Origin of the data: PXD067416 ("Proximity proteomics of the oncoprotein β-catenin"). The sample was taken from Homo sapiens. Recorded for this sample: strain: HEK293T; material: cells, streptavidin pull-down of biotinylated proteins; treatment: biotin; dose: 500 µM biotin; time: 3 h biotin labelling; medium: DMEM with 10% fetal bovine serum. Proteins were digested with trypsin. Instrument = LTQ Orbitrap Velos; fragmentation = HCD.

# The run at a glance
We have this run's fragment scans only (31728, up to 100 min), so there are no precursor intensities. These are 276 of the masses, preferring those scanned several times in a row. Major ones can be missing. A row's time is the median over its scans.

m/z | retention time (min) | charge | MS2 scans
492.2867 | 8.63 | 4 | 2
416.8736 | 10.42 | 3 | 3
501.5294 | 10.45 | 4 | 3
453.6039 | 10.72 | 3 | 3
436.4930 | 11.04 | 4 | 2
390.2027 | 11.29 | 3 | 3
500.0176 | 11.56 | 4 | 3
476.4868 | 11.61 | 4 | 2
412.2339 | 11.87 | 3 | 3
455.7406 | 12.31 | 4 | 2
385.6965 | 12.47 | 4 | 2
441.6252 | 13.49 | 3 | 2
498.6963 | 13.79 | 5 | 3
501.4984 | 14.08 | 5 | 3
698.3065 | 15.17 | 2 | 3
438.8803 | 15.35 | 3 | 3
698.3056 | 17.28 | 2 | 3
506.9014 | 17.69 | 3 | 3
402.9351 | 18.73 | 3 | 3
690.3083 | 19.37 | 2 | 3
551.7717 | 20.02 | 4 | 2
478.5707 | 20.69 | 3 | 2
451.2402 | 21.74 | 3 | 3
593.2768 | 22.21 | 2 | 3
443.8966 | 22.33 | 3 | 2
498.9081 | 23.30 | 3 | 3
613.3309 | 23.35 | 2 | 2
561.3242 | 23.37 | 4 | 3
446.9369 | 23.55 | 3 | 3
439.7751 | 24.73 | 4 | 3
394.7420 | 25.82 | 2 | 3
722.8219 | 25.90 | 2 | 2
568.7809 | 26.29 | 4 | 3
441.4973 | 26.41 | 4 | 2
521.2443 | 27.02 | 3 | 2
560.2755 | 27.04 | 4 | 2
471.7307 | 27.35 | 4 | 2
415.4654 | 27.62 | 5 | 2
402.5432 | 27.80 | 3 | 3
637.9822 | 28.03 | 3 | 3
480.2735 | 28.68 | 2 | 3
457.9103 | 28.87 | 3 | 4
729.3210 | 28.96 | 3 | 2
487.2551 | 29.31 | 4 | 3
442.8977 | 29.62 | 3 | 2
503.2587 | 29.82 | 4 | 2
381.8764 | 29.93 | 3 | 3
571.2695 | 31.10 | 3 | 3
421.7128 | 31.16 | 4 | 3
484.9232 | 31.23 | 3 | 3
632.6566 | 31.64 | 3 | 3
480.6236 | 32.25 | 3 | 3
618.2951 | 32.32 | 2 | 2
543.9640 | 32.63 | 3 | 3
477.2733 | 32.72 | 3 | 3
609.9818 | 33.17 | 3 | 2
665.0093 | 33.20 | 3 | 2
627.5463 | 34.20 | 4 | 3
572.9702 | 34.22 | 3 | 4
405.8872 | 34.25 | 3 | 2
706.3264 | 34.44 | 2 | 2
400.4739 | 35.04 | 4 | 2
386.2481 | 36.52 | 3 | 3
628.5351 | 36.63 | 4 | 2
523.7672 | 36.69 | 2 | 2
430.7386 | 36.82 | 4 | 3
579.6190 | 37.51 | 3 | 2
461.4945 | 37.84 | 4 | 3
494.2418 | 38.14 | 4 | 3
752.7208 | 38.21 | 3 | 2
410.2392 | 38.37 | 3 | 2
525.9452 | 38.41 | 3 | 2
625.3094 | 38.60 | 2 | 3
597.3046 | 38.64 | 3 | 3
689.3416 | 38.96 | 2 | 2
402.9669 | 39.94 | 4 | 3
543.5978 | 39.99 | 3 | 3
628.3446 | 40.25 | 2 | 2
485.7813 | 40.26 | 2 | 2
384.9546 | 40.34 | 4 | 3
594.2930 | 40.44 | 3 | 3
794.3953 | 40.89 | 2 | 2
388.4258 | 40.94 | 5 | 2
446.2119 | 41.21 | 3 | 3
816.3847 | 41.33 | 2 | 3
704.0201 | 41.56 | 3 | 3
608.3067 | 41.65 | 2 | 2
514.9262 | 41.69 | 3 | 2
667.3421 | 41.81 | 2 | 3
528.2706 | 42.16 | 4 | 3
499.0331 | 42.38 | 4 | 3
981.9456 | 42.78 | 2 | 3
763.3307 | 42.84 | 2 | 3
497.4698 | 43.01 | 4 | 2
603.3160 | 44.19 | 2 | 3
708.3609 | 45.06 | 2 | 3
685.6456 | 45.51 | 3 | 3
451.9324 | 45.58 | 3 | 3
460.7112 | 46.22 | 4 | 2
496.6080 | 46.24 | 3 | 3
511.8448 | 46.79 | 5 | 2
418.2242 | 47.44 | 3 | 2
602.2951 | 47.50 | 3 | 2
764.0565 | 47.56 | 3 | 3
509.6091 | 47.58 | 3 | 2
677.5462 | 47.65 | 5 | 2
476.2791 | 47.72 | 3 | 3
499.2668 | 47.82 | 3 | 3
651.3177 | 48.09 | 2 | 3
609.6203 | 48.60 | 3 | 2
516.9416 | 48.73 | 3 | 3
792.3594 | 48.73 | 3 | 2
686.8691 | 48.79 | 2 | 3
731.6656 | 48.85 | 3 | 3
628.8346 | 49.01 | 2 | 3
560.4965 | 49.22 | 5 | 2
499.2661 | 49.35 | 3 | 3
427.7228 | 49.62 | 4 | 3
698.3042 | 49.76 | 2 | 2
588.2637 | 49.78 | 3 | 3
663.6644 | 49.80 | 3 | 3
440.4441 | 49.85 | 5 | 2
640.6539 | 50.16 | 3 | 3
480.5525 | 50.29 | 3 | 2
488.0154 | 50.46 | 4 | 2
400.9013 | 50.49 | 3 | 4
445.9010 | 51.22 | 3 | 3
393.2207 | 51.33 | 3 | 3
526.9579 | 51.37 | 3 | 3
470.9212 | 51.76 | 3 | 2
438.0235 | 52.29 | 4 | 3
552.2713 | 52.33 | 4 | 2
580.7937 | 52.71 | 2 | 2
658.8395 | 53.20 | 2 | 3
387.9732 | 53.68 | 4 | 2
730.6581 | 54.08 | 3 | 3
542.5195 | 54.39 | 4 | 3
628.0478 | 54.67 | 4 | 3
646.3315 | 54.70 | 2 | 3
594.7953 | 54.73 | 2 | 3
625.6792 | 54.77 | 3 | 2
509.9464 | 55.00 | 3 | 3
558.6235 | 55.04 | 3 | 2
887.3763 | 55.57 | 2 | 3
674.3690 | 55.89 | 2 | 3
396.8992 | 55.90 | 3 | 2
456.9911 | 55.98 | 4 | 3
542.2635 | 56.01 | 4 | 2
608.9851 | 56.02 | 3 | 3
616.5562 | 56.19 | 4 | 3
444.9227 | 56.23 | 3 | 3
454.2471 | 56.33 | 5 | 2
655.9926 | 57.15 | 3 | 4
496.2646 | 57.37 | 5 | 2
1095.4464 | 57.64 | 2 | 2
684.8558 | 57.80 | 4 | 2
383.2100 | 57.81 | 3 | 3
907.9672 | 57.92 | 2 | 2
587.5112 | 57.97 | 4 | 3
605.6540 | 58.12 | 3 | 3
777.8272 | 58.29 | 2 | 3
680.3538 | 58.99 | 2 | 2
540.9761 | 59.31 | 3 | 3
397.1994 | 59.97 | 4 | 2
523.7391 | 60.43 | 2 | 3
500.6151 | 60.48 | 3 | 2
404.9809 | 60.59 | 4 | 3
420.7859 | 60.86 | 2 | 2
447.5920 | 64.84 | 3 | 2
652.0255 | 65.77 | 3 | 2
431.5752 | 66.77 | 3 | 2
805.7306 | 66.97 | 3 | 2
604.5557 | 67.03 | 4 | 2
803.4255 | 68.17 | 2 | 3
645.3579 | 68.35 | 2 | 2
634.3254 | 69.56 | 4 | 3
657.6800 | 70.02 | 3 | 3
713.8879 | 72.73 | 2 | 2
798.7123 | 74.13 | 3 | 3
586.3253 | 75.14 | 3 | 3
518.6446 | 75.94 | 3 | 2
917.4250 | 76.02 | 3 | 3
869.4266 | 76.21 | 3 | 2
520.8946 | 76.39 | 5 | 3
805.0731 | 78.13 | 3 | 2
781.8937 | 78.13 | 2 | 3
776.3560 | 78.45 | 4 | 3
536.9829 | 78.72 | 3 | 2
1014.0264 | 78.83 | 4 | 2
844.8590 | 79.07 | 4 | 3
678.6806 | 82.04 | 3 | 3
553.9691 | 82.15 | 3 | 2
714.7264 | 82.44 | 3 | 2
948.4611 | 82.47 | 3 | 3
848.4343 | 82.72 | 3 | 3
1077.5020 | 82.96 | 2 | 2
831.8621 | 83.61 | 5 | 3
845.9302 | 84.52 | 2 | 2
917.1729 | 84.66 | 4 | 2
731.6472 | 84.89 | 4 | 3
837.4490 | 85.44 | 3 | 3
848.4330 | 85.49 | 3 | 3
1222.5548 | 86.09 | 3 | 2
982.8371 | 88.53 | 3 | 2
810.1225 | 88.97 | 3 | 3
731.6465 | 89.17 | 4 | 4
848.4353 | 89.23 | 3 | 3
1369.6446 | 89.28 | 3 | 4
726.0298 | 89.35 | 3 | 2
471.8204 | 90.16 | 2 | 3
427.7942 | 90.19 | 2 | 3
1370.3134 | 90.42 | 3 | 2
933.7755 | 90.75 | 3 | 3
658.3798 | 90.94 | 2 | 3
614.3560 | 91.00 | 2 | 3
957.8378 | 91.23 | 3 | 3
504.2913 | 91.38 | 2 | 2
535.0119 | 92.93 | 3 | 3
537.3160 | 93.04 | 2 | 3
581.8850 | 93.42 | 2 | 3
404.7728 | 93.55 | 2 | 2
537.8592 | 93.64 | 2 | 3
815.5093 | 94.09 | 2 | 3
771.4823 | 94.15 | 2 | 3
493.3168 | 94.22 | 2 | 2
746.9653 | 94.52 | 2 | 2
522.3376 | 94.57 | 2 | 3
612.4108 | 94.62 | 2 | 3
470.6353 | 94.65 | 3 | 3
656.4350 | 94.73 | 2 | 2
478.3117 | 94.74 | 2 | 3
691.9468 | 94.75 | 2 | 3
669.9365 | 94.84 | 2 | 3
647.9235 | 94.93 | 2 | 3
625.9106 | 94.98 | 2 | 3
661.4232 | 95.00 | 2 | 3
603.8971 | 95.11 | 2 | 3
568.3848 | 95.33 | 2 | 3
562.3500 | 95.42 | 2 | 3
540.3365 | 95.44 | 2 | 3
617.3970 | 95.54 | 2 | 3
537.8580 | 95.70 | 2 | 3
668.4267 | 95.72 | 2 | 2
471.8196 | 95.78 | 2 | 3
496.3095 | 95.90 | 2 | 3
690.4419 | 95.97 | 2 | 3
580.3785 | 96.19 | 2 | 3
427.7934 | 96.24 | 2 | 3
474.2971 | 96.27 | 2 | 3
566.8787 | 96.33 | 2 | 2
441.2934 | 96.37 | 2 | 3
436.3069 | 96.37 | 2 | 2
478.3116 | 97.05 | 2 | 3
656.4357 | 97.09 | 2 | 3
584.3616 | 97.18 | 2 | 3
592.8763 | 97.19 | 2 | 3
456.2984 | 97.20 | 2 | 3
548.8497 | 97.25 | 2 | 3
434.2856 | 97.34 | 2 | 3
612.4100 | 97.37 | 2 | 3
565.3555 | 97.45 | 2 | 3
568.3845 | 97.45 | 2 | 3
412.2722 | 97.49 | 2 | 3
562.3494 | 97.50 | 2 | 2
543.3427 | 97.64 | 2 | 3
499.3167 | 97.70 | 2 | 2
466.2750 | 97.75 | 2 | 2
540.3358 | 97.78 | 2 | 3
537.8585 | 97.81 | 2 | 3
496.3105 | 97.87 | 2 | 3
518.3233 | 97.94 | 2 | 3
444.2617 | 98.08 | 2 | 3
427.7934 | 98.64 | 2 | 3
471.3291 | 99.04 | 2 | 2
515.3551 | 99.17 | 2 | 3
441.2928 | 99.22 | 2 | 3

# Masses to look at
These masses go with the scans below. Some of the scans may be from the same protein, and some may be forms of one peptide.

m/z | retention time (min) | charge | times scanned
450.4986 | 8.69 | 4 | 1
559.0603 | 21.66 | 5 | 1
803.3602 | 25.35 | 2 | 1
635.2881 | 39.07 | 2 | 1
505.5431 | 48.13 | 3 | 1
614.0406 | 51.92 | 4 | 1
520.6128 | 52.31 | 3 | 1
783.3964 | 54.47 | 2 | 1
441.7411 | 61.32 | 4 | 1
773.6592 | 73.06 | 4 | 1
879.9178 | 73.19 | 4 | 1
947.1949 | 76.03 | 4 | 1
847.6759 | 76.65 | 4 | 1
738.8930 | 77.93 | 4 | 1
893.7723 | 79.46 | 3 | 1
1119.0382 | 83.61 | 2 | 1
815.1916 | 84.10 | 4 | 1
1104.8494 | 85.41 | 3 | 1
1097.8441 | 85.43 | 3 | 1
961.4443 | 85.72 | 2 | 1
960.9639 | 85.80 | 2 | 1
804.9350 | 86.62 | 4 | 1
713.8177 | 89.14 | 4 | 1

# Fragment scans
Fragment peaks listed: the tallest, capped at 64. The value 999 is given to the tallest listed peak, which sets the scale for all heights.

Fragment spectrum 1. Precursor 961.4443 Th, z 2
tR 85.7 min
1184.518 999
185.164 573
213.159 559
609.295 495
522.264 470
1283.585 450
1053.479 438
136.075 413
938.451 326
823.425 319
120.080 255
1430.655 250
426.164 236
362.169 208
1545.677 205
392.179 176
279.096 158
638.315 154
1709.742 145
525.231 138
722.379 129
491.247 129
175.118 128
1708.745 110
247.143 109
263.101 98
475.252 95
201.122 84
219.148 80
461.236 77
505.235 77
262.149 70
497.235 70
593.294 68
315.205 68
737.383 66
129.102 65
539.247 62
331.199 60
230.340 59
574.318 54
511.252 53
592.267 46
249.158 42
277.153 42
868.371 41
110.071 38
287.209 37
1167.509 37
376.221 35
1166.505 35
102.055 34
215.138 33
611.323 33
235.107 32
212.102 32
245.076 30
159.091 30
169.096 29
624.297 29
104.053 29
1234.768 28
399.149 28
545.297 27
Fragment ions:
- 175.12: y1
- 262.15: y2
- 522.26: y4
- 609.30: y5
- 722.38: y6
- 823.43: y7
- 938.45: y8
- 1053.48: y9
- 1184.52: y10
- 1283.59: y11
- 1430.66: y12
- 1545.68: y13
- 1708.75: y14
- 213.16: b2
- 376.22: b3
- 491.25: b4
- 638.32: b5
- 737.38: b6
- 505.24: y4-NH3
- 592.27: y5-NH3
- 1166.51: y10-H2O
- 185.16: a2
- 201.12: IS internal
- 215.14: TI internal
- 219.15: FV-CO internal
- 235.11: DF-CO internal
- 247.14: FV internal
- 249.16: LY-CO internal
- 263.10: DF internal
- 277.15: LY internal
- 279.10: YD internal
- 362.17: DFV internal
- 392.18: LYD internal
- 426.16: YDF internal
- 461.24: ISPY internal
- 525.23: YDFV internal
- 539.25: LYDF internal
- 104.05: imm(M)
- 120.08: imm(F)
- 136.08: imm(Y)
- 1167.51: y10-H2O M+1
- 1709.74: y14 M+1
Peptide call: VLYDFVMDDTISPYSR at M+1 (40%) / other (60%)

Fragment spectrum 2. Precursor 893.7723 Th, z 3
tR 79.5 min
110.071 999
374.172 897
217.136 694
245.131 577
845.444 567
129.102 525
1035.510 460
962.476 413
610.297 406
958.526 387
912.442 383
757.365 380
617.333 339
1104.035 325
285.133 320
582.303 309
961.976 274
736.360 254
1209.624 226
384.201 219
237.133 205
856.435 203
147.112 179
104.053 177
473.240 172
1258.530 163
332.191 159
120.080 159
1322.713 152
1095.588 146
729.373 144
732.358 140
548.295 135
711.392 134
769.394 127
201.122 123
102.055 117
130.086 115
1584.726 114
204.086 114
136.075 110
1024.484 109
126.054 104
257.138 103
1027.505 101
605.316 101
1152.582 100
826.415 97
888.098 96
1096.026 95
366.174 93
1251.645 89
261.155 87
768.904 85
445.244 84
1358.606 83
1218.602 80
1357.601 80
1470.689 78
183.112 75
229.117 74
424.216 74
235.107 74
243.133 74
Fragment ions:
- 147.11: y1
- 332.19: y4
- 617.33: y6
- 732.36: y7
- 845.44: y8
- 958.53: y9
- 1095.59: y10
- 548.30: y10++
- 1209.62: y11
- 605.32: y11++
- 1322.71: y12
- 711.39: y13++
- 768.90: y14++
- 826.42: y15++
- 912.44: y17++
- 961.98: y18++
- 1035.51: y19++
- 1104.04: y20++
- 769.39: y21+++
- 245.13: b2
- 374.17: b3
- 473.24: b4
- 610.30: b5
- 757.37: b6
- 856.44: b7
- 1258.53: b11
- 1357.60: b12
- 1470.69: b13
- 1584.73: b14
- 129.10: y1-H2O
- 130.09: y1-NH3
- 201.12: y2-NH3
- 217.14: a2
- 445.24: a4
- 582.30: a5
- 729.37: a6
- 888.10: precursor-NH3+++
- 229.12: EV internal
- 237.13: VH internal
- 243.13: LE internal
- 257.14: HF-CO internal
- 285.13: HF internal
- 366.17: EVH internal
- 384.20: VHF internal
- 102.06: imm(E)
- 104.05: imm(M)
- 110.07: imm(H)
- 120.08: imm(F)
- 962.48: y18++ M+1
- 1358.61: b12 M+1
Peptide call: MLEVHFVGDDDVLNHILDREGGAK (99%)

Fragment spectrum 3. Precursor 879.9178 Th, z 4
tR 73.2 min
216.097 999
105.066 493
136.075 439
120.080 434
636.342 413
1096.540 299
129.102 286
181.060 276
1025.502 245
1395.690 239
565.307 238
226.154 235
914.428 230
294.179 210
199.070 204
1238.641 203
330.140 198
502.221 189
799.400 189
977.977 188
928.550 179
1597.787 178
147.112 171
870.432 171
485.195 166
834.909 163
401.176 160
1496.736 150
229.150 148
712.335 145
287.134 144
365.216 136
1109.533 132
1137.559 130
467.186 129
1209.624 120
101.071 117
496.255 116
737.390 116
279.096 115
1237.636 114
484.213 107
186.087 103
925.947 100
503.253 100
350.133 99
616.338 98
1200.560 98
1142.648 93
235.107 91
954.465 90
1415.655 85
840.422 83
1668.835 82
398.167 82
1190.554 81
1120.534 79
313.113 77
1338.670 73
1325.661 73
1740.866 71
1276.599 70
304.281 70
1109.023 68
Fragment ions:
- 147.11: y1
- 294.18: y2
- 365.22: y3
- 496.26: y4
- 712.34: y6
- 840.42: y7
- 954.47: y8
- 1025.50: y9
- 1096.54: y10
- 1209.62: y11
- 1338.67: y12
- 1395.69: y13
- 1496.74: y14
- 1597.79: y15
- 799.40: y15++
- 834.91: y16++
- 870.43: y17++
- 977.98: y19++
- 1109.02: y21++
- 1190.55: y22++
- 216.10: b2
- 330.14: b3
- 401.18: b4
- 502.22: b5
- 1137.56: b12
- 1415.66: b14
- 129.10: y1-H2O
- 925.95: y18-NH3++
- 199.07: b2-NH3
- 313.11: b3-NH3
- 484.21: b5-H2O
- 485.20: b5-NH3
- 1120.53: b12-NH3
- 186.09: NA internal
- 226.15: PK internal
- 235.11: AY internal
- 279.10: YD internal
- 287.13: NAT internal
- 350.13: AYD internal
- 565.31: PKGPNA internal
- 101.07: imm(Q)
- 120.08: imm(F)
- 136.08: imm(Y)
- 1109.53: y21++ M+1
Peptide call: SQNATPKGPNAAYDFSQAATTGELAANKSEMAFK (99%)

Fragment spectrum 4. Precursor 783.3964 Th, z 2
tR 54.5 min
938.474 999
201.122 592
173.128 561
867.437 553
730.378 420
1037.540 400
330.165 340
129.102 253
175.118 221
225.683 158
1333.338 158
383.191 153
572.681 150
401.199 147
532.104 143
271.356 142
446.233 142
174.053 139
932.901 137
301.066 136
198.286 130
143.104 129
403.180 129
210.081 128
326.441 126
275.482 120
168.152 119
Fragment ions:
- 175.12: y1
- 730.38: y6
- 867.44: y7
- 938.47: y8
- 1037.54: y9
- 201.12: b2
- 330.17: b3
- 401.20: b4
- 383.19: b4-H2O
- 173.13: a2
Peptide call: SLEAQVAHADQQLR (90%)

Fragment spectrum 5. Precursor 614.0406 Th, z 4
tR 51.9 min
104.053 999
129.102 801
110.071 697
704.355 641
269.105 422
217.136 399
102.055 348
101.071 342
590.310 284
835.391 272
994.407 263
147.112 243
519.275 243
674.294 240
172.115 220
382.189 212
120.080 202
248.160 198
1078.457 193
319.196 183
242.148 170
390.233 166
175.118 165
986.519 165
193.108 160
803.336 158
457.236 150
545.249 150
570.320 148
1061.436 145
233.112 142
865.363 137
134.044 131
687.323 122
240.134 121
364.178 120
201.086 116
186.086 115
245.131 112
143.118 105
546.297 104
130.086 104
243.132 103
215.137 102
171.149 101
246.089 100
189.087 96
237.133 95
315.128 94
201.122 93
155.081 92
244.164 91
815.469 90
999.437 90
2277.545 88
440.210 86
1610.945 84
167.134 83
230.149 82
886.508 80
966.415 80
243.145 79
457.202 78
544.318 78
Fragment ions:
- 147.11: y1
- 248.16: y2
- 319.20: y3
- 390.23: y4
- 519.28: y5
- 590.31: y6
- 704.36: y7
- 835.39: y8
- 269.11: b2
- 382.19: b3
- 545.25: b4
- 674.29: b5
- 803.34: b6
- 1061.44: b9
- 129.10: y1-H2O
- 130.09: y1-NH3
- 230.15: y2-H2O
- 687.32: y7-NH3
- 364.18: b3-H2O
- 186.09: NA internal
- 189.09: ST internal
- 201.09: AE internal
- 217.14: MI-CO internal
- 242.15: AGI internal
- 243.15: NK internal
- 245.13: MI internal
- 246.09: MN internal
- 315.13: NAE internal
- 102.06: imm(E)
- 104.05: imm(M)
- 110.07: imm(H)
Peptide call: HMIYEESGNKSTAGIMNAEAATK (99%)

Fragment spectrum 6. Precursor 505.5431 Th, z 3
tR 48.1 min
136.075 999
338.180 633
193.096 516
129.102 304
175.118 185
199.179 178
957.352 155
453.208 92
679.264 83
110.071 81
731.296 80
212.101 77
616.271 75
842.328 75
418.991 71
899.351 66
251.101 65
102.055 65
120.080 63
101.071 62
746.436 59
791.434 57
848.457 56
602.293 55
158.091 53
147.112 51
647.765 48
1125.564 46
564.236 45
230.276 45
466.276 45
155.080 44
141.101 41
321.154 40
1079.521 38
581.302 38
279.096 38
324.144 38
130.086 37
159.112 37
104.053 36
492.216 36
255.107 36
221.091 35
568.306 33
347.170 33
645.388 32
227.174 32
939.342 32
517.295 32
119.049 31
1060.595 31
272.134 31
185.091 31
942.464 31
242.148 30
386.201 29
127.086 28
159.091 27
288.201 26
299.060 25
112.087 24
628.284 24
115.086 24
Fragment ions:
- 175.12: y1
- 338.18: y2
- 453.21: y3
- 616.27: y4
- 731.30: y5
- 647.77: y9++
- 221.09: b2
- 492.22: b4
- 899.35: b7
- 158.09: y1-NH3
- 321.15: y2-NH3
- 842.33: y6-H2O
- 193.10: a2
- 251.10: YD-CO internal
- 272.13: DR internal
- 279.10: YD internal
- 564.24: DRYE internal
- 102.06: imm(E)
- 112.09: imm(R-NH3)
- 136.08: imm(Y)
Peptide call: GYDRYEDYDYR (99%)

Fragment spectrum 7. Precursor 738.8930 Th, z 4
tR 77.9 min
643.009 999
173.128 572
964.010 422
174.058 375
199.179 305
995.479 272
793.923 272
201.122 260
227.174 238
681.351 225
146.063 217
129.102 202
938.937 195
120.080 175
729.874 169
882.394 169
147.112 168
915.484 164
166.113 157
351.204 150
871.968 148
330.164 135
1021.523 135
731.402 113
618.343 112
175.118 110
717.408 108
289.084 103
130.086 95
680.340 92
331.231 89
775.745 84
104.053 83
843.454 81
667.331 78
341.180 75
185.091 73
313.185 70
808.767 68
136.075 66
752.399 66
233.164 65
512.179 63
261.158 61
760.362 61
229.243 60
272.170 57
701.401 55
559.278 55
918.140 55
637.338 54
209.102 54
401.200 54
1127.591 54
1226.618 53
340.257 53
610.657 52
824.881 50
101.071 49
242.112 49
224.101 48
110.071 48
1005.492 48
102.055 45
Compared with scan 4, this peptide measures about 1386.76 Da heavier. The peaks in common include scan 4's b2, b3 and b4.
Fragment ions:
- 147.11: y1
- 331.23: y3
- 618.34: y6
- 717.41: y7
- 1127.59: y20++
- 775.75: y21+++
- 808.77: y22+++
- 918.14: y25+++
- 201.12: b2
- 330.16: b3
- 401.20: b4
- 129.10: y1-H2O
- 130.09: y1-NH3
- 681.35: b7-H2O
- 173.13: a2
- 101.07: imm(Q)
- 102.06: imm(E)
- 110.07: imm(H)
- 120.08: imm(F)
Peptide call: SLEAQVAHADQQLRDLGKFQVATDALK (90%)

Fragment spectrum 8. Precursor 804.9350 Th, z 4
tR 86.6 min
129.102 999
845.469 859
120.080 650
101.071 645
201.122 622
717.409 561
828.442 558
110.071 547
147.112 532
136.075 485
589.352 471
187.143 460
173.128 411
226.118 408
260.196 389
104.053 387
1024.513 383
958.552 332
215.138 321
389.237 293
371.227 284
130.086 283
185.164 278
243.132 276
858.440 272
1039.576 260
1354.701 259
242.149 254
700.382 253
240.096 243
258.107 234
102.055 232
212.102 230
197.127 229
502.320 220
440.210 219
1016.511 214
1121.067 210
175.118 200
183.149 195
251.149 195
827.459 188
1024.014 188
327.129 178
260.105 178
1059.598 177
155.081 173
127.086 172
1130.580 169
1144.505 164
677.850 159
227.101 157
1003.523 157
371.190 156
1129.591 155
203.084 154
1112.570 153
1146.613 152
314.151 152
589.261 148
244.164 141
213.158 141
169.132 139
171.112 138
Fragment ions:
- 147.11: y1
- 260.20: y2
- 389.24: y3
- 502.32: y4
- 589.35: y5
- 717.41: y6
- 845.47: y7
- 958.55: y8
- 1059.60: y9
- 201.12: b2
- 589.26: b5
- 828.44: b14++
- 129.10: y1-H2O
- 130.09: y1-NH3
- 371.23: y3-H2O
- 700.38: y6-NH3
- 827.46: y7-H2O
- 314.15: b3-H2O
- 1121.07: b21-H2O++
- 173.13: a2
- 171.11: LG internal
- 187.14: TL-CO internal
- 197.13: TL-H2O internal
- 215.14: TL internal
- 240.10: QE-H2O internal
- 242.15: QL internal
- 243.13: EL internal
- 258.11: QE internal
- 260.11: MQ internal
- 371.19: QEL internal
- 101.07: imm(Q)
- 102.06: imm(E)
- 104.05: imm(M)
Peptide call: ISMQELEELRKQLGSVATGSTLQQSLELK (90%)

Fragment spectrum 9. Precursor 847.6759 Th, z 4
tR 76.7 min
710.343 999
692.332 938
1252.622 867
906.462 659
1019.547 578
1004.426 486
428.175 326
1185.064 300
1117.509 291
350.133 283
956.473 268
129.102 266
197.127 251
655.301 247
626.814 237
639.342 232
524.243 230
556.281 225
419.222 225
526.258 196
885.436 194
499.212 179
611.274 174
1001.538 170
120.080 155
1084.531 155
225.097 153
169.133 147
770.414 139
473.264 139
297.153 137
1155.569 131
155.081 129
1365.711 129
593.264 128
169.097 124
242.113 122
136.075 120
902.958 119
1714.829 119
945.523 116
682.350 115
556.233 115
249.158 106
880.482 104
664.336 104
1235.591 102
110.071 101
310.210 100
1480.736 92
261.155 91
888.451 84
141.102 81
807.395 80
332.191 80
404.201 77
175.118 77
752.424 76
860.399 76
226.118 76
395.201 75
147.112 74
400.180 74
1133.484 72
Fragment ions:
- 147.11: y1
- 261.16: y2
- 332.19: y3
- 419.22: y4
- 556.28: y5
- 770.41: y7
- 885.44: y8
- 956.47: y9
- 1084.53: y10
- 1155.57: y11
- 1252.62: y12
- 626.81: y12++
- 1365.71: y13
- 1480.74: y14
- 1714.83: y16
- 1185.06: y24++
- 225.10: b2
- 395.20: b4
- 524.24: b5
- 611.27: b6
- 710.34: b7
- 807.40: b8
- 404.20: b8++
- 906.46: b9
- 1019.55: b10
- 129.10: y1-H2O
- 1235.59: y12-NH3
- 593.26: b6-H2O
- 692.33: b7-H2O
- 888.45: b9-H2O
- 1001.54: b10-H2O
- 682.35: a7
- 141.10: PA-CO internal
- 155.08: PG internal
- 169.10: PA internal
- 169.13: VP-CO internal
- 197.13: VP internal
- 242.11: PGS internal
- 297.15: PAQ internal
- 310.21: PVL internal
- 350.13: SFD internal
- 428.18: PGSGE internal
- 499.21: PGSGEA internal
- 110.07: imm(H)
- 120.08: imm(F)
Peptide call: SHGLESVPVLPGSGEAGVSFDLPAQADTLHSANK (99%)

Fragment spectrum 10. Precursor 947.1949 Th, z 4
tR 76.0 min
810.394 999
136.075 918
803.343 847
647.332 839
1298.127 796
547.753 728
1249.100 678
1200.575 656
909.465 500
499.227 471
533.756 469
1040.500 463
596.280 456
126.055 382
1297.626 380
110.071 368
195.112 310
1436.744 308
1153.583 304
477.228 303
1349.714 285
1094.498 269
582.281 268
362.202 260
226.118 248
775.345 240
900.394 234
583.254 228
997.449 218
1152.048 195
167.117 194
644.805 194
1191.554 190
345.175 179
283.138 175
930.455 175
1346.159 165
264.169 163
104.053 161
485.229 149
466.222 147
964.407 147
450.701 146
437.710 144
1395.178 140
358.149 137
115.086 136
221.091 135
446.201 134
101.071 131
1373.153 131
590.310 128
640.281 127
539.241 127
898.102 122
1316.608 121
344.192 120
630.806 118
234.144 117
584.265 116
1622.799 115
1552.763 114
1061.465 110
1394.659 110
Fragment ions:
- 234.14: y2
- 362.20: y3
- 477.23: y4
- 590.31: y5
- 647.33: y6
- 810.39: y7
- 909.47: y8
- 1040.50: y9
- 1153.58: y10
- 1349.71: y12
- 1436.74: y13
- 1622.80: y15
- 1152.05: y21++
- 1200.58: y22++
- 1249.10: y23++
- 1297.63: y24++
- 1346.16: y25++
- 221.09: b2
- 446.20: b4
- 803.34: b7
- 900.39: b8
- 450.70: b8++
- 997.45: b9
- 499.23: b9++
- 1094.50: b10
- 547.75: b10++
- 1191.55: b11
- 596.28: b11++
- 644.81: b12++
- 1316.61: b25++
- 1373.15: b26++
- 344.19: y3-H2O
- 345.18: y3-NH3
- 539.24: b10-NH3++
- 775.35: a7
- 167.12: PP-CO internal
- 195.11: PP internal
- 226.12: PQ internal
- 283.14: GPQ internal
- 358.15: YGH internal
- 583.25: PQYGH internal
- 584.27: PPPEY internal
- 101.07: imm(Q)
- 104.05: imm(M)
- 110.07: imm(H)
- 136.08: imm(Y)
- 1298.13: y24++ M+1
Peptide call: YGPQYGHPPPPPPPPEYGPHADSPVLMVYGLDQSK at M+1 (90%)

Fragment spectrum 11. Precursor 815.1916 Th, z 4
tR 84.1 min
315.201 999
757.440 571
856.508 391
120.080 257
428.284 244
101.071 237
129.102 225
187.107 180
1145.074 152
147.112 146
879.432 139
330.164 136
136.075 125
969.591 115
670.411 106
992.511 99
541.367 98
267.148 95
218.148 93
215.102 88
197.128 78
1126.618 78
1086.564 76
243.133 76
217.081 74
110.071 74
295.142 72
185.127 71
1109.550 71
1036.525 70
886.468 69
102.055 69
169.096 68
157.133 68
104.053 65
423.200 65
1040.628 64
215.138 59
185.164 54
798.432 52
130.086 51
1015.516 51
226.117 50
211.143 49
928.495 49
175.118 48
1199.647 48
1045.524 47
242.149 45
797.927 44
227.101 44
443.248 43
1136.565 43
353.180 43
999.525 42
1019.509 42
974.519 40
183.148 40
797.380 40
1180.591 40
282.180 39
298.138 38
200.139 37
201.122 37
Fragment ions:
- 147.11: y1
- 218.15: y2
- 315.20: y3
- 428.28: y4
- 541.37: y5
- 670.41: y6
- 757.44: y7
- 856.51: y8
- 969.59: y9
- 1040.63: y10
- 295.14: b2
- 423.20: b3
- 879.43: b7
- 992.51: b8
- 1180.59: b10
- 1045.52: b18++
- 1109.55: b19++
- 1145.07: b20++
- 129.10: y1-H2O
- 130.09: y1-NH3
- 200.14: y2-H2O
- 201.12: y2-NH3
- 1036.53: b18-H2O++
- 1136.57: b20-NH3++
- 267.15: a2
- 1086.56: precursor+++
- 157.13: AL-CO internal
- 169.10: PA internal
- 183.15: LP-CO internal
- 185.13: AL internal
- 187.11: VS internal
- 197.13: TL-H2O internal
- 211.14: LP internal
- 215.14: TL internal
- 217.08: SE internal
- 242.15: LQ internal
- 243.13: LE internal
- 282.18: LPA internal
- 330.16: SEL internal
- 443.25: SELL internal
- 101.07: imm(Q)
- 102.06: imm(E)
- 110.07: imm(H)
- 120.08: imm(F)
Peptide call: FFQKEQALSTLQLEHTSTQALVSELLPAK (99%)

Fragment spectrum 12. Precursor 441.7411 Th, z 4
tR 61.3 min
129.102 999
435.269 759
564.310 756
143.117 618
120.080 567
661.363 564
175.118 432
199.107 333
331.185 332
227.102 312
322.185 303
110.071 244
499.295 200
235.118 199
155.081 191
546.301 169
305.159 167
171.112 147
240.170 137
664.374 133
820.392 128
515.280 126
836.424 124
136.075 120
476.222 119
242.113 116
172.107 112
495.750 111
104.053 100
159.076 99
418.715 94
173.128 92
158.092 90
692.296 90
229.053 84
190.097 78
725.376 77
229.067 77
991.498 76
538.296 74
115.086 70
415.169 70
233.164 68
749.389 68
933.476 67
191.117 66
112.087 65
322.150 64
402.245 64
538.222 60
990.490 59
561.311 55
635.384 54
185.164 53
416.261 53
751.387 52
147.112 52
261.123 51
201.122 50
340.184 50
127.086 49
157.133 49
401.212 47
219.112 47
Fragment ions:
- 175.12: y1
- 322.19: y2
- 435.27: y3
- 564.31: y4
- 661.36: y5
- 331.19: y5++
- 171.11: b2
- 515.28: b5
- 749.39: b7
- 836.42: b8
- 418.72: b8++
- 933.48: b9
- 990.49: b10
- 495.75: b10++
- 158.09: y1-NH3
- 305.16: y2-NH3
- 546.30: y4-H2O
- 143.12: a2
- 127.09: PG-CO internal
- 155.08: PG internal
- 199.11: EP-CO internal
- 227.10: EP internal
- 235.12: PH internal
- 242.11: SPG internal
- 322.15: PHS internal
- 340.18: IPE internal
- 476.22: PHSPG internal
- 110.07: imm(H)
- 112.09: imm(R-NH3)
- 120.08: imm(F)
Peptide call: GIKSEPHSPGIPEIFR (99%)

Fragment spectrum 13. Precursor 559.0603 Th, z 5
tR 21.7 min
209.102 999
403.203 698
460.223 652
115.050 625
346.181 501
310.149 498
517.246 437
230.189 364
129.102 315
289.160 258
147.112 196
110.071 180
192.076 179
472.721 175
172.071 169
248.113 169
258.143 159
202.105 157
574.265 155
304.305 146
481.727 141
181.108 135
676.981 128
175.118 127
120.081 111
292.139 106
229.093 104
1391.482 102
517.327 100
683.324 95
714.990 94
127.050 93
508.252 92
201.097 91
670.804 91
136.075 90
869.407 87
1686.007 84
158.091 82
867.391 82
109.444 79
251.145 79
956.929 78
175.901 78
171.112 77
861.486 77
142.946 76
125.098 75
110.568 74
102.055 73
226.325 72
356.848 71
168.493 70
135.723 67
Fragment ions:
- 175.12: y1
- 289.16: y3
- 346.18: y4
- 403.20: y5
- 202.11: y5++
- 460.22: y6
- 517.25: y7
- 574.27: y8
- 209.10: b2
- 310.15: b3
- 508.25: b5
- 158.09: y1-NH3
- 292.14: b3-H2O
- 181.11: a2
- 115.05: GG internal
- 171.11: GI internal
- 172.07: GGG internal
- 229.09: GGGG internal
- 110.07: imm(H)
- 136.08: imm(Y)
Peptide call: AHTPTPGIYMGRPTHSGGGGGGGGGGGGGGGGR (90%)

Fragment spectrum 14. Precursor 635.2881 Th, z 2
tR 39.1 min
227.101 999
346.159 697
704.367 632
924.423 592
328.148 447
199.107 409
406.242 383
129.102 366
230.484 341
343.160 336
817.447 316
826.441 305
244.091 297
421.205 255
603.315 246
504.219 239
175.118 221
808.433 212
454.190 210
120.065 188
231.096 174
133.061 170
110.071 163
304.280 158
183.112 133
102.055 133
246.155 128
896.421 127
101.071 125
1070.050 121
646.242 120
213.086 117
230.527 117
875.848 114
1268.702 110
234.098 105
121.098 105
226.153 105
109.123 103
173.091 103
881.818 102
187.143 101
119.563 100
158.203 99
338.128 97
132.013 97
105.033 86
Fragment ions:
- 924.42: y8
- 231.10: b2
- 129.10: y1-H2O
- 213.09: b2-H2O
- 102.06: imm(E)
Peptide call: TEDGDWYGKAK (60%) / other (40%)

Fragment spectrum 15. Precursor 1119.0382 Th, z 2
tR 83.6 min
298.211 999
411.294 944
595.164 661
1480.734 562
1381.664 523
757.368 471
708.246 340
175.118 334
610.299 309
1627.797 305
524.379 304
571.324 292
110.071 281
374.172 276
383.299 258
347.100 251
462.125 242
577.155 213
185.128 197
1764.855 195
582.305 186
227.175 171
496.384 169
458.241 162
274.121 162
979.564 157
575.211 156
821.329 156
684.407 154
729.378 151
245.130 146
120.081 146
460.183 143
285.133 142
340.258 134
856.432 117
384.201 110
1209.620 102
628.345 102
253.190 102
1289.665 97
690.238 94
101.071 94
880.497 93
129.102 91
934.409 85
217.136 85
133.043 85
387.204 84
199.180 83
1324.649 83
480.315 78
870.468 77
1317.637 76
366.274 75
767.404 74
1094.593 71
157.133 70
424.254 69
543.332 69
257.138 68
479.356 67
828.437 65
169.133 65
Against scan 2, the neutral mass is about 442.23 Da lighter. The peaks in common include that scan's b2, b3, b5, b6 and b7. Shifted by that mass: scan 2's y11 to 767.40 (y6 here), y12 to 880.50 (y7 here).
Fragment ions:
- 175.12: y1
- 767.40: y6
- 880.50: y7
- 979.56: y8
- 1094.59: y9
- 1209.62: y10
- 1324.65: y11
- 1381.66: y12
- 1480.73: y13
- 1627.80: y14
- 1764.86: y15
- 245.13: b2
- 374.17: b3
- 610.30: b5
- 757.37: b6
- 856.43: b7
- 217.14: a2
- 582.31: a5
- 729.38: a6
- 828.44: a7
- 384.20: VHF internal
- 110.07: imm(H)
- 120.08: imm(F)
Peptide call: MLEVHFVGDDDVLNHILDR (90%)

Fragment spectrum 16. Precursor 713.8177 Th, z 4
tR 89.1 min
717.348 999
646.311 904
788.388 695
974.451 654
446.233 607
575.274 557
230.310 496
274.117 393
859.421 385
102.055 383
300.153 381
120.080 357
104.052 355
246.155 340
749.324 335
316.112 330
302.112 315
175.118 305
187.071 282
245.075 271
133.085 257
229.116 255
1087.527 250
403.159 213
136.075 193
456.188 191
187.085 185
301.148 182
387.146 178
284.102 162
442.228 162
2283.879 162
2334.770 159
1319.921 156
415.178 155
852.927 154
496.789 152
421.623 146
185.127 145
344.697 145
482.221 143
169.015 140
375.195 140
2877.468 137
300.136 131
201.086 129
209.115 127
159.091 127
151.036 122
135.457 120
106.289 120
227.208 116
Fragment ions:
- 175.12: y1
- 246.16: y2
- 375.20: y3
- 446.23: y4
- 575.27: y5
- 646.31: y6
- 717.35: y7
- 788.39: y8
- 859.42: y9
- 974.45: y10
- 1087.53: y11
- 302.11: b2
- 403.16: b3
- 749.32: b6
- 284.10: b2-H2O
- 456.19: b4-H2O
- 274.12: a2
- 185.13: AL internal
- 187.07: AD internal
- 201.09: EA internal
- 229.12: LD internal
- 245.08: DE internal
- 300.15: ALD internal
- 301.15: TAQ internal
- 316.11: ADE internal
- 387.15: EAAD internal
- 415.18: DALD internal
- 102.06: imm(E)
- 104.05: imm(M)
- 120.08: imm(F)
- 159.09: imm(W)
Peptide call: DWTAQFMEAADEALDALDAAAAEAEAR (99%)

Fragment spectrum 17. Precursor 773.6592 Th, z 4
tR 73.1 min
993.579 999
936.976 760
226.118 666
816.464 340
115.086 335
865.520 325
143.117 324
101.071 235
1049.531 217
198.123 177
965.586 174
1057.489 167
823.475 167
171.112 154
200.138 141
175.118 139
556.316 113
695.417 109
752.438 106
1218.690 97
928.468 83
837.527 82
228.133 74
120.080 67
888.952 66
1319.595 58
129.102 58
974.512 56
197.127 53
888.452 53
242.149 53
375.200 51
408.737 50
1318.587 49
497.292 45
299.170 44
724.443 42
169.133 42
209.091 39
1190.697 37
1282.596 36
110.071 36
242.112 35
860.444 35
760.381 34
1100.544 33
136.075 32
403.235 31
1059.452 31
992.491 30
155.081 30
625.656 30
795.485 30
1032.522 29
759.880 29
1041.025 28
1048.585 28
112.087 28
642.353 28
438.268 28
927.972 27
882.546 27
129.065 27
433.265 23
Fragment ions:
- 175.12: y1
- 816.46: y7
- 408.74: y7++
- 759.88: y13++
- 888.45: y16++
- 936.98: y17++
- 1049.53: y19++
- 171.11: b2
- 299.17: b3
- 556.32: b5
- 752.44: b7
- 865.52: b8
- 433.27: b8++
- 993.58: b9
- 497.29: b9++
- 1218.69: b11
- 1100.54: y9-NH3
- 927.97: y17-H2O++
- 928.47: y17-NH3++
- 992.49: y18-NH3++
- 1041.03: y19-NH3++
- 143.12: a2
- 724.44: a7
- 837.53: a8
- 965.59: a9
- 1190.70: a11
- 155.08: PG internal
- 169.13: PV-CO internal
- 197.13: PV internal
- 198.12: QP-CO internal
- 200.14: VQ-CO internal
- 226.12: QP internal
- 228.13: VQ internal
- 242.11: PGS internal
- 242.15: LQ internal
- 438.27: PVLQ internal
- 101.07: imm(Q)
- 112.09: imm(R-NH3)
- 760.38: y13++ M+1
- 888.95: y16++ M+1
Peptide call: AVQTRPVLQPQPGSLNSSIWDGSEVLRR at M+1 (90%)

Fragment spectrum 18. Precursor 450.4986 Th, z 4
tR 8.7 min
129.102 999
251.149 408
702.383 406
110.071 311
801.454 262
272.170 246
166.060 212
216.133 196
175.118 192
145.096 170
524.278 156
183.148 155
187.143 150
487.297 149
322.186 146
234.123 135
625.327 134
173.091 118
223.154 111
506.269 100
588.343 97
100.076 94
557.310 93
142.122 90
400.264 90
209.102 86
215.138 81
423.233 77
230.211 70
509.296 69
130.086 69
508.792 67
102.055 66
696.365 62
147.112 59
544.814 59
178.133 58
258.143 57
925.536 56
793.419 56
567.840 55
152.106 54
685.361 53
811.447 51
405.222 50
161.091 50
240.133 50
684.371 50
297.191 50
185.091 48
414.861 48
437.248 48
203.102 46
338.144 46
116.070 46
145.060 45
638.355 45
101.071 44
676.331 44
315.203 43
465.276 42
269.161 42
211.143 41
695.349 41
Fragment ions:
- 175.12: y1
- 272.17: y2
- 400.26: y3
- 487.30: y4
- 588.34: y5
- 702.38: y6
- 801.45: y7
- 465.28: y8++
- 508.79: y9++
- 638.36: y12++
- 251.15: b2
- 322.19: b3
- 423.23: b4
- 524.28: b5
- 684.37: y6-H2O
- 685.36: y6-NH3
- 405.22: b4-H2O
- 506.27: b5-H2O
- 223.15: a2
- 145.10: AT-CO internal
- 173.09: AT internal
- 185.09: TT-H2O internal
- 203.10: TT internal
- 209.10: HA internal
- 216.13: SK internal
- 297.19: SKV-H2O internal
- 315.20: SKV internal
- 110.07: imm(H)
- 509.30: y9++ M+1
Peptide call: LHATTSTASKVNTSKPR (99%)
Another precursor seems to contribute: SGQRKPATSYVR (3+), giving b2 145.06, y3 437.25, b5 557.31, y5 625.33, y6 696.37, y7 793.42

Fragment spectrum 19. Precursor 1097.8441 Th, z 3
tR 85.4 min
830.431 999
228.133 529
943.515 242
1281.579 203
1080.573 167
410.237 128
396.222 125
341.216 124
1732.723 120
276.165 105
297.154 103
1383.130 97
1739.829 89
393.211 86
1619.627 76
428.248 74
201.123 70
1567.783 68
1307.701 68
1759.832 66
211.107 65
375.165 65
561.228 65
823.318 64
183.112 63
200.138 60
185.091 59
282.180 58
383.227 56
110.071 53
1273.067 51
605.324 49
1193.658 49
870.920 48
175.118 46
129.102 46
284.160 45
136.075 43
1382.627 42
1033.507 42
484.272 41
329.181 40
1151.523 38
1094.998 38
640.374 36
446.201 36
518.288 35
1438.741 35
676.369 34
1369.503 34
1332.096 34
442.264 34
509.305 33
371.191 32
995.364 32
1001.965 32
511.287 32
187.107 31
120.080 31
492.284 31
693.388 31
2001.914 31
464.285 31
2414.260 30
Fragment ions:
- 175.12: y1
- 276.17: y2
- 518.29: y4
- 605.32: y5
- 830.43: y7
- 943.52: y8
- 1080.57: y9
- 1193.66: y10
- 1307.70: y11
- 1438.74: y12
- 1567.78: y13
- 1739.83: y15
- 2001.91: y17
- 1151.52: y20++
- 1281.58: y22++
- 1332.10: y23++
- 1382.63: y24++
- 228.13: b2
- 341.22: b3
- 428.25: b4
- 1273.07: y22-NH3++
- 211.11: b2-NH3
- 410.24: b4-H2O
- 509.31: b5-H2O
- 200.14: a2
- 183.11: LS-H2O internal
- 187.11: SV internal
- 201.12: LS internal
- 329.18: QSL internal
- 375.17: PYN internal
- 446.20: PYNA internal
- 561.23: PYNAD internal
- 110.07: imm(H)
- 120.08: imm(F)
- 136.08: imm(Y)
- 1383.13: y24++ M+1
Peptide call: LNLSVTTPYNADFDGDEMNLHLPQSLETR at M+1 (40%) / other (60%)

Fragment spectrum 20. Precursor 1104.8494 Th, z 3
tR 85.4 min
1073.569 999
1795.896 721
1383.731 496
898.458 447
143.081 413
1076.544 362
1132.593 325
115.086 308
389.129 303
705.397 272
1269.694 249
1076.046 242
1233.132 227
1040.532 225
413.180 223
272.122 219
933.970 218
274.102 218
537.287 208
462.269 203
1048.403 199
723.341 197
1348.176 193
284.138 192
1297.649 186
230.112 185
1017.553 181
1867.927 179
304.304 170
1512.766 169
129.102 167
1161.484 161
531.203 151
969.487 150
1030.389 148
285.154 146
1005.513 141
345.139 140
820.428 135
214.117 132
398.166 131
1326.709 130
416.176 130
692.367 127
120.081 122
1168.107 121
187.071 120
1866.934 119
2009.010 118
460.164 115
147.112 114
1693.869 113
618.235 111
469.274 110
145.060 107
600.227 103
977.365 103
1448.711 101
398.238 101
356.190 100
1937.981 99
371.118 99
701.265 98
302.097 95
Fragment ions:
- 147.11: y1
- 462.27: y4
- 705.40: y6
- 820.43: y7
- 1073.57: y10
- 537.29: y10++
- 1269.69: y12
- 1326.71: y13
- 1383.73: y14
- 692.37: y14++
- 1512.77: y15
- 1795.90: y17
- 898.46: y17++
- 1866.93: y18
- 933.97: y18++
- 1937.98: y19
- 969.49: y19++
- 2009.01: y20
- 1040.53: y21++
- 1076.05: y22++
- 1132.59: y23++
- 1168.11: y24++
- 1448.71: y29++
- 143.08: b2
- 230.11: b3
- 416.18: b5
- 531.20: b6
- 618.24: b7
- 977.37: b10
- 1048.40: b11
- 1161.48: b12
- 129.10: y1-H2O
- 398.17: b5-H2O
- 600.23: b7-H2O
- 701.27: b8-H2O
- 1030.39: b11-H2O
- 115.09: a2
- 145.06: SG internal
- 187.07: GE internal
- 214.12: AAA internal
- 272.12: GVD internal
- 274.10: SGE internal
- 284.14: PW internal
- 285.15: AAAA internal
- 302.10: GED internal
- 345.14: ASGE internal
- 389.13: SGED internal
- 413.18: PWE internal
- 120.08: imm(F)
- 1076.54: y22++ M+1
- 1867.93: y18 M+1
Peptide call: AASGEDSTEEALAAAAAPWEGGPVPGVDRSPFAK at M+1 (40%) / other (60%)

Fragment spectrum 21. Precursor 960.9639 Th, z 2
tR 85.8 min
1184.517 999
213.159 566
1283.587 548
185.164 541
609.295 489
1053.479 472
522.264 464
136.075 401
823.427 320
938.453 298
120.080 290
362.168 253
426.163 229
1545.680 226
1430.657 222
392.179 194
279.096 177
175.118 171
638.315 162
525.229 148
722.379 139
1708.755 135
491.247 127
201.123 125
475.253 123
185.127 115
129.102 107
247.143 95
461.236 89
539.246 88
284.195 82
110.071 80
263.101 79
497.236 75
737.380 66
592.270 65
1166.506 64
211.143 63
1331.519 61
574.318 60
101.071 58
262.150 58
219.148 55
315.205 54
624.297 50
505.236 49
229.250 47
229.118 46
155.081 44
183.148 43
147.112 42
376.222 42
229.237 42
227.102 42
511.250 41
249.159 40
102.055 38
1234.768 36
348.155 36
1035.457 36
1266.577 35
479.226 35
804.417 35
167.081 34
Fragment ions:
- 175.12: y1
- 262.15: y2
- 522.26: y4
- 609.30: y5
- 722.38: y6
- 823.43: y7
- 938.45: y8
- 1053.48: y9
- 1184.52: y10
- 1283.59: y11
- 1430.66: y12
- 1545.68: y13
- 1708.76: y14
- 213.16: b2
- 376.22: b3
- 491.25: b4
- 638.32: b5
- 737.38: b6
- 505.24: y4-NH3
- 592.27: y5-NH3
- 1166.51: y10-H2O
- 185.16: a2
- 201.12: IS internal
- 219.15: FV-CO internal
- 247.14: FV internal
- 263.10: DF internal
- 279.10: YD internal
- 348.16: SPY internal
- 362.17: DFV internal
- 392.18: LYD internal
- 426.16: YDF internal
- 461.24: ISPY internal
- 525.23: YDFV internal
- 539.25: LYDF internal
- 120.08: imm(F)
- 136.08: imm(Y)
Peptide call: VLYDFVMDDTISPYSR (90%)

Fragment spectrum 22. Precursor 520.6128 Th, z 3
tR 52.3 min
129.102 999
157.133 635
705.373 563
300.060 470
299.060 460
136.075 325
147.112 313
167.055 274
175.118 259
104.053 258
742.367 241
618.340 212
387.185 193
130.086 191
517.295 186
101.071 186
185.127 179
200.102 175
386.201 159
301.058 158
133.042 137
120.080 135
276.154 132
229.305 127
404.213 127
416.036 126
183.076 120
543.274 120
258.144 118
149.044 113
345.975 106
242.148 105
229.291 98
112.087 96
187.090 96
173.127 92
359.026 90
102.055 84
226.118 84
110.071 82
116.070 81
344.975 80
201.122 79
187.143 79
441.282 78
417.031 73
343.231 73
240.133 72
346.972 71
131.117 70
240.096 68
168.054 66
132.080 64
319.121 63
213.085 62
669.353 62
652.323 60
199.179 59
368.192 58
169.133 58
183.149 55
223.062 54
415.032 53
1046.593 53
Fragment ions:
- 147.11: y1
- 276.15: y2
- 404.21: y3
- 517.30: y4
- 618.34: y5
- 705.37: y6
- 200.10: b2
- 441.28: b4
- 742.37: b7
- 129.10: y1-H2O
- 130.09: y1-NH3
- 258.14: y2-H2O
- 386.20: y3-H2O
- 387.19: y3-NH3
- 183.08: b2-NH3
- 101.07: imm(Q)
- 102.06: imm(E)
Peptide call: AQKLADDLSTLQEK (99%)

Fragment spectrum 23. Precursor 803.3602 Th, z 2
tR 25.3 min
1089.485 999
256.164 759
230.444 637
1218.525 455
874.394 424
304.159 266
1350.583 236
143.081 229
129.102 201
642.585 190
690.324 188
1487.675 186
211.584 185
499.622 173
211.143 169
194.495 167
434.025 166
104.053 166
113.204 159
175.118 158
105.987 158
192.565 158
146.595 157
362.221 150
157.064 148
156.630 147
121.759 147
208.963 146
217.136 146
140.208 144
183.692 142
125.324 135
Fragment ions:
- 175.12: y1
- 304.16: y2
- 874.39: y7
- 1089.49: y9
- 1218.53: y10
- 143.08: b2
- 256.16: b3
- 104.05: imm(M)
Peptide call: AALMESQGQQQEER at M+1 (85%) / other (15%)

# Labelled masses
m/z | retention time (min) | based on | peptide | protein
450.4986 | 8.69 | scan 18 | LHATTSTASKVNTSKPR | ZNF280C
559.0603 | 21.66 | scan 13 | AHTPTPGIYMGRPTHSGGGGGGGGGGGGGGGGR | TRA2A
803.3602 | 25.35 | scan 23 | AALMESQGQQQEER at M+1 | NUMA1
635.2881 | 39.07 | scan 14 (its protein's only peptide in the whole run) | TEDGDWYGKAK (uncertain) | SLFN5 (or a close relative), if the peptide is right (rests on one peptide)
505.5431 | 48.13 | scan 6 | GYDRYEDYDYR | TRA2A
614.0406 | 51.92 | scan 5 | HMIYEESGNKSTAGIMNAEAATK | MAP7D3
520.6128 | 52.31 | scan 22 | AQKLADDLSTLQEK | NUMA1
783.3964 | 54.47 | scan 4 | SLEAQVAHADQQLR | NUMA1
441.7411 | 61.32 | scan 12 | GIKSEPHSPGIPEIFR | ZNF280C
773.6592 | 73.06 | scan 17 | AVQTRPVLQPQPGSLNSSIWDGSEVLRR at M+1 | PATL1
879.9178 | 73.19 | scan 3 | SQNATPKGPNAAYDFSQAATTGELAANKSEMAFK | MAGED1
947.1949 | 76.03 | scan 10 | YGPQYGHPPPPPPPPEYGPHADSPVLMVYGLDQSK at M+1 | HNRNPL
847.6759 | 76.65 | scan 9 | SHGLESVPVLPGSGEAGVSFDLPAQADTLHSANK | WASHC2A (or a close relative)
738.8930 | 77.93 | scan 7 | SLEAQVAHADQQLRDLGKFQVATDALK | NUMA1
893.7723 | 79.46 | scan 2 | MLEVHFVGDDDVLNHILDREGGAK | ORC2
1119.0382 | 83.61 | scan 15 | MLEVHFVGDDDVLNHILDR | ORC2
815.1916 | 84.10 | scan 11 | FFQKEQALSTLQLEHTSTQALVSELLPAK | NUMA1
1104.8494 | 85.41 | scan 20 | AASGEDSTEEALAAAAAPWEGGPVPGVDRSPFAK at M+1 (only a guess) | WASHC2A, if the peptide is right
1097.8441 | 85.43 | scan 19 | LNLSVTTPYNADFDGDEMNLHLPQSLETR at M+1 (only a guess) | POLR2A, if the peptide is right
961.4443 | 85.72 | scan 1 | VLYDFVMDDTISPYSR at M+1 (only a guess) | DEGS1, if the peptide is right
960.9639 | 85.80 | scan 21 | VLYDFVMDDTISPYSR | DEGS1
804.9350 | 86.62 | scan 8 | ISMQELEELRKQLGSVATGSTLQQSLELK | TUBGCP2
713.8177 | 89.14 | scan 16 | DWTAQFMEAADEALDALDAAAAEAEAR | MAGED1

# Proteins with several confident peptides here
- Scans 2 and 15: 2 peptides of Origin recognition complex subunit 2 (ORC2, Q13416). These scans cover residues 11-34 of its 577 residues.
- Scans 3 and 16: 2 peptides of Melanoma-associated antigen D1 (MAGED1, Q9Y5V3). These scans cover residues 114-147 and 661-687 of its 778 residues.
- Scans 4, 7, 11, 22 and 23: 5 peptides of Nuclear mitotic apparatus protein 1 (NUMA1, Q14980). These scans cover residues 895-908, 986-999, 1336-1364 and 1682-1708 of its 2115 residues.
- Scans 6 and 13: 2 peptides of Transformer-2 protein homolog alpha (TRA2A, Q13595). These scans cover residues 200-232 and 245-255 of its 282 residues.
- Scans 12 and 18: 2 peptides of Zinc finger protein 280C (ZNF280C, Q8ND82). These scans cover residues 73-88 and 565-581 of its 737 residues.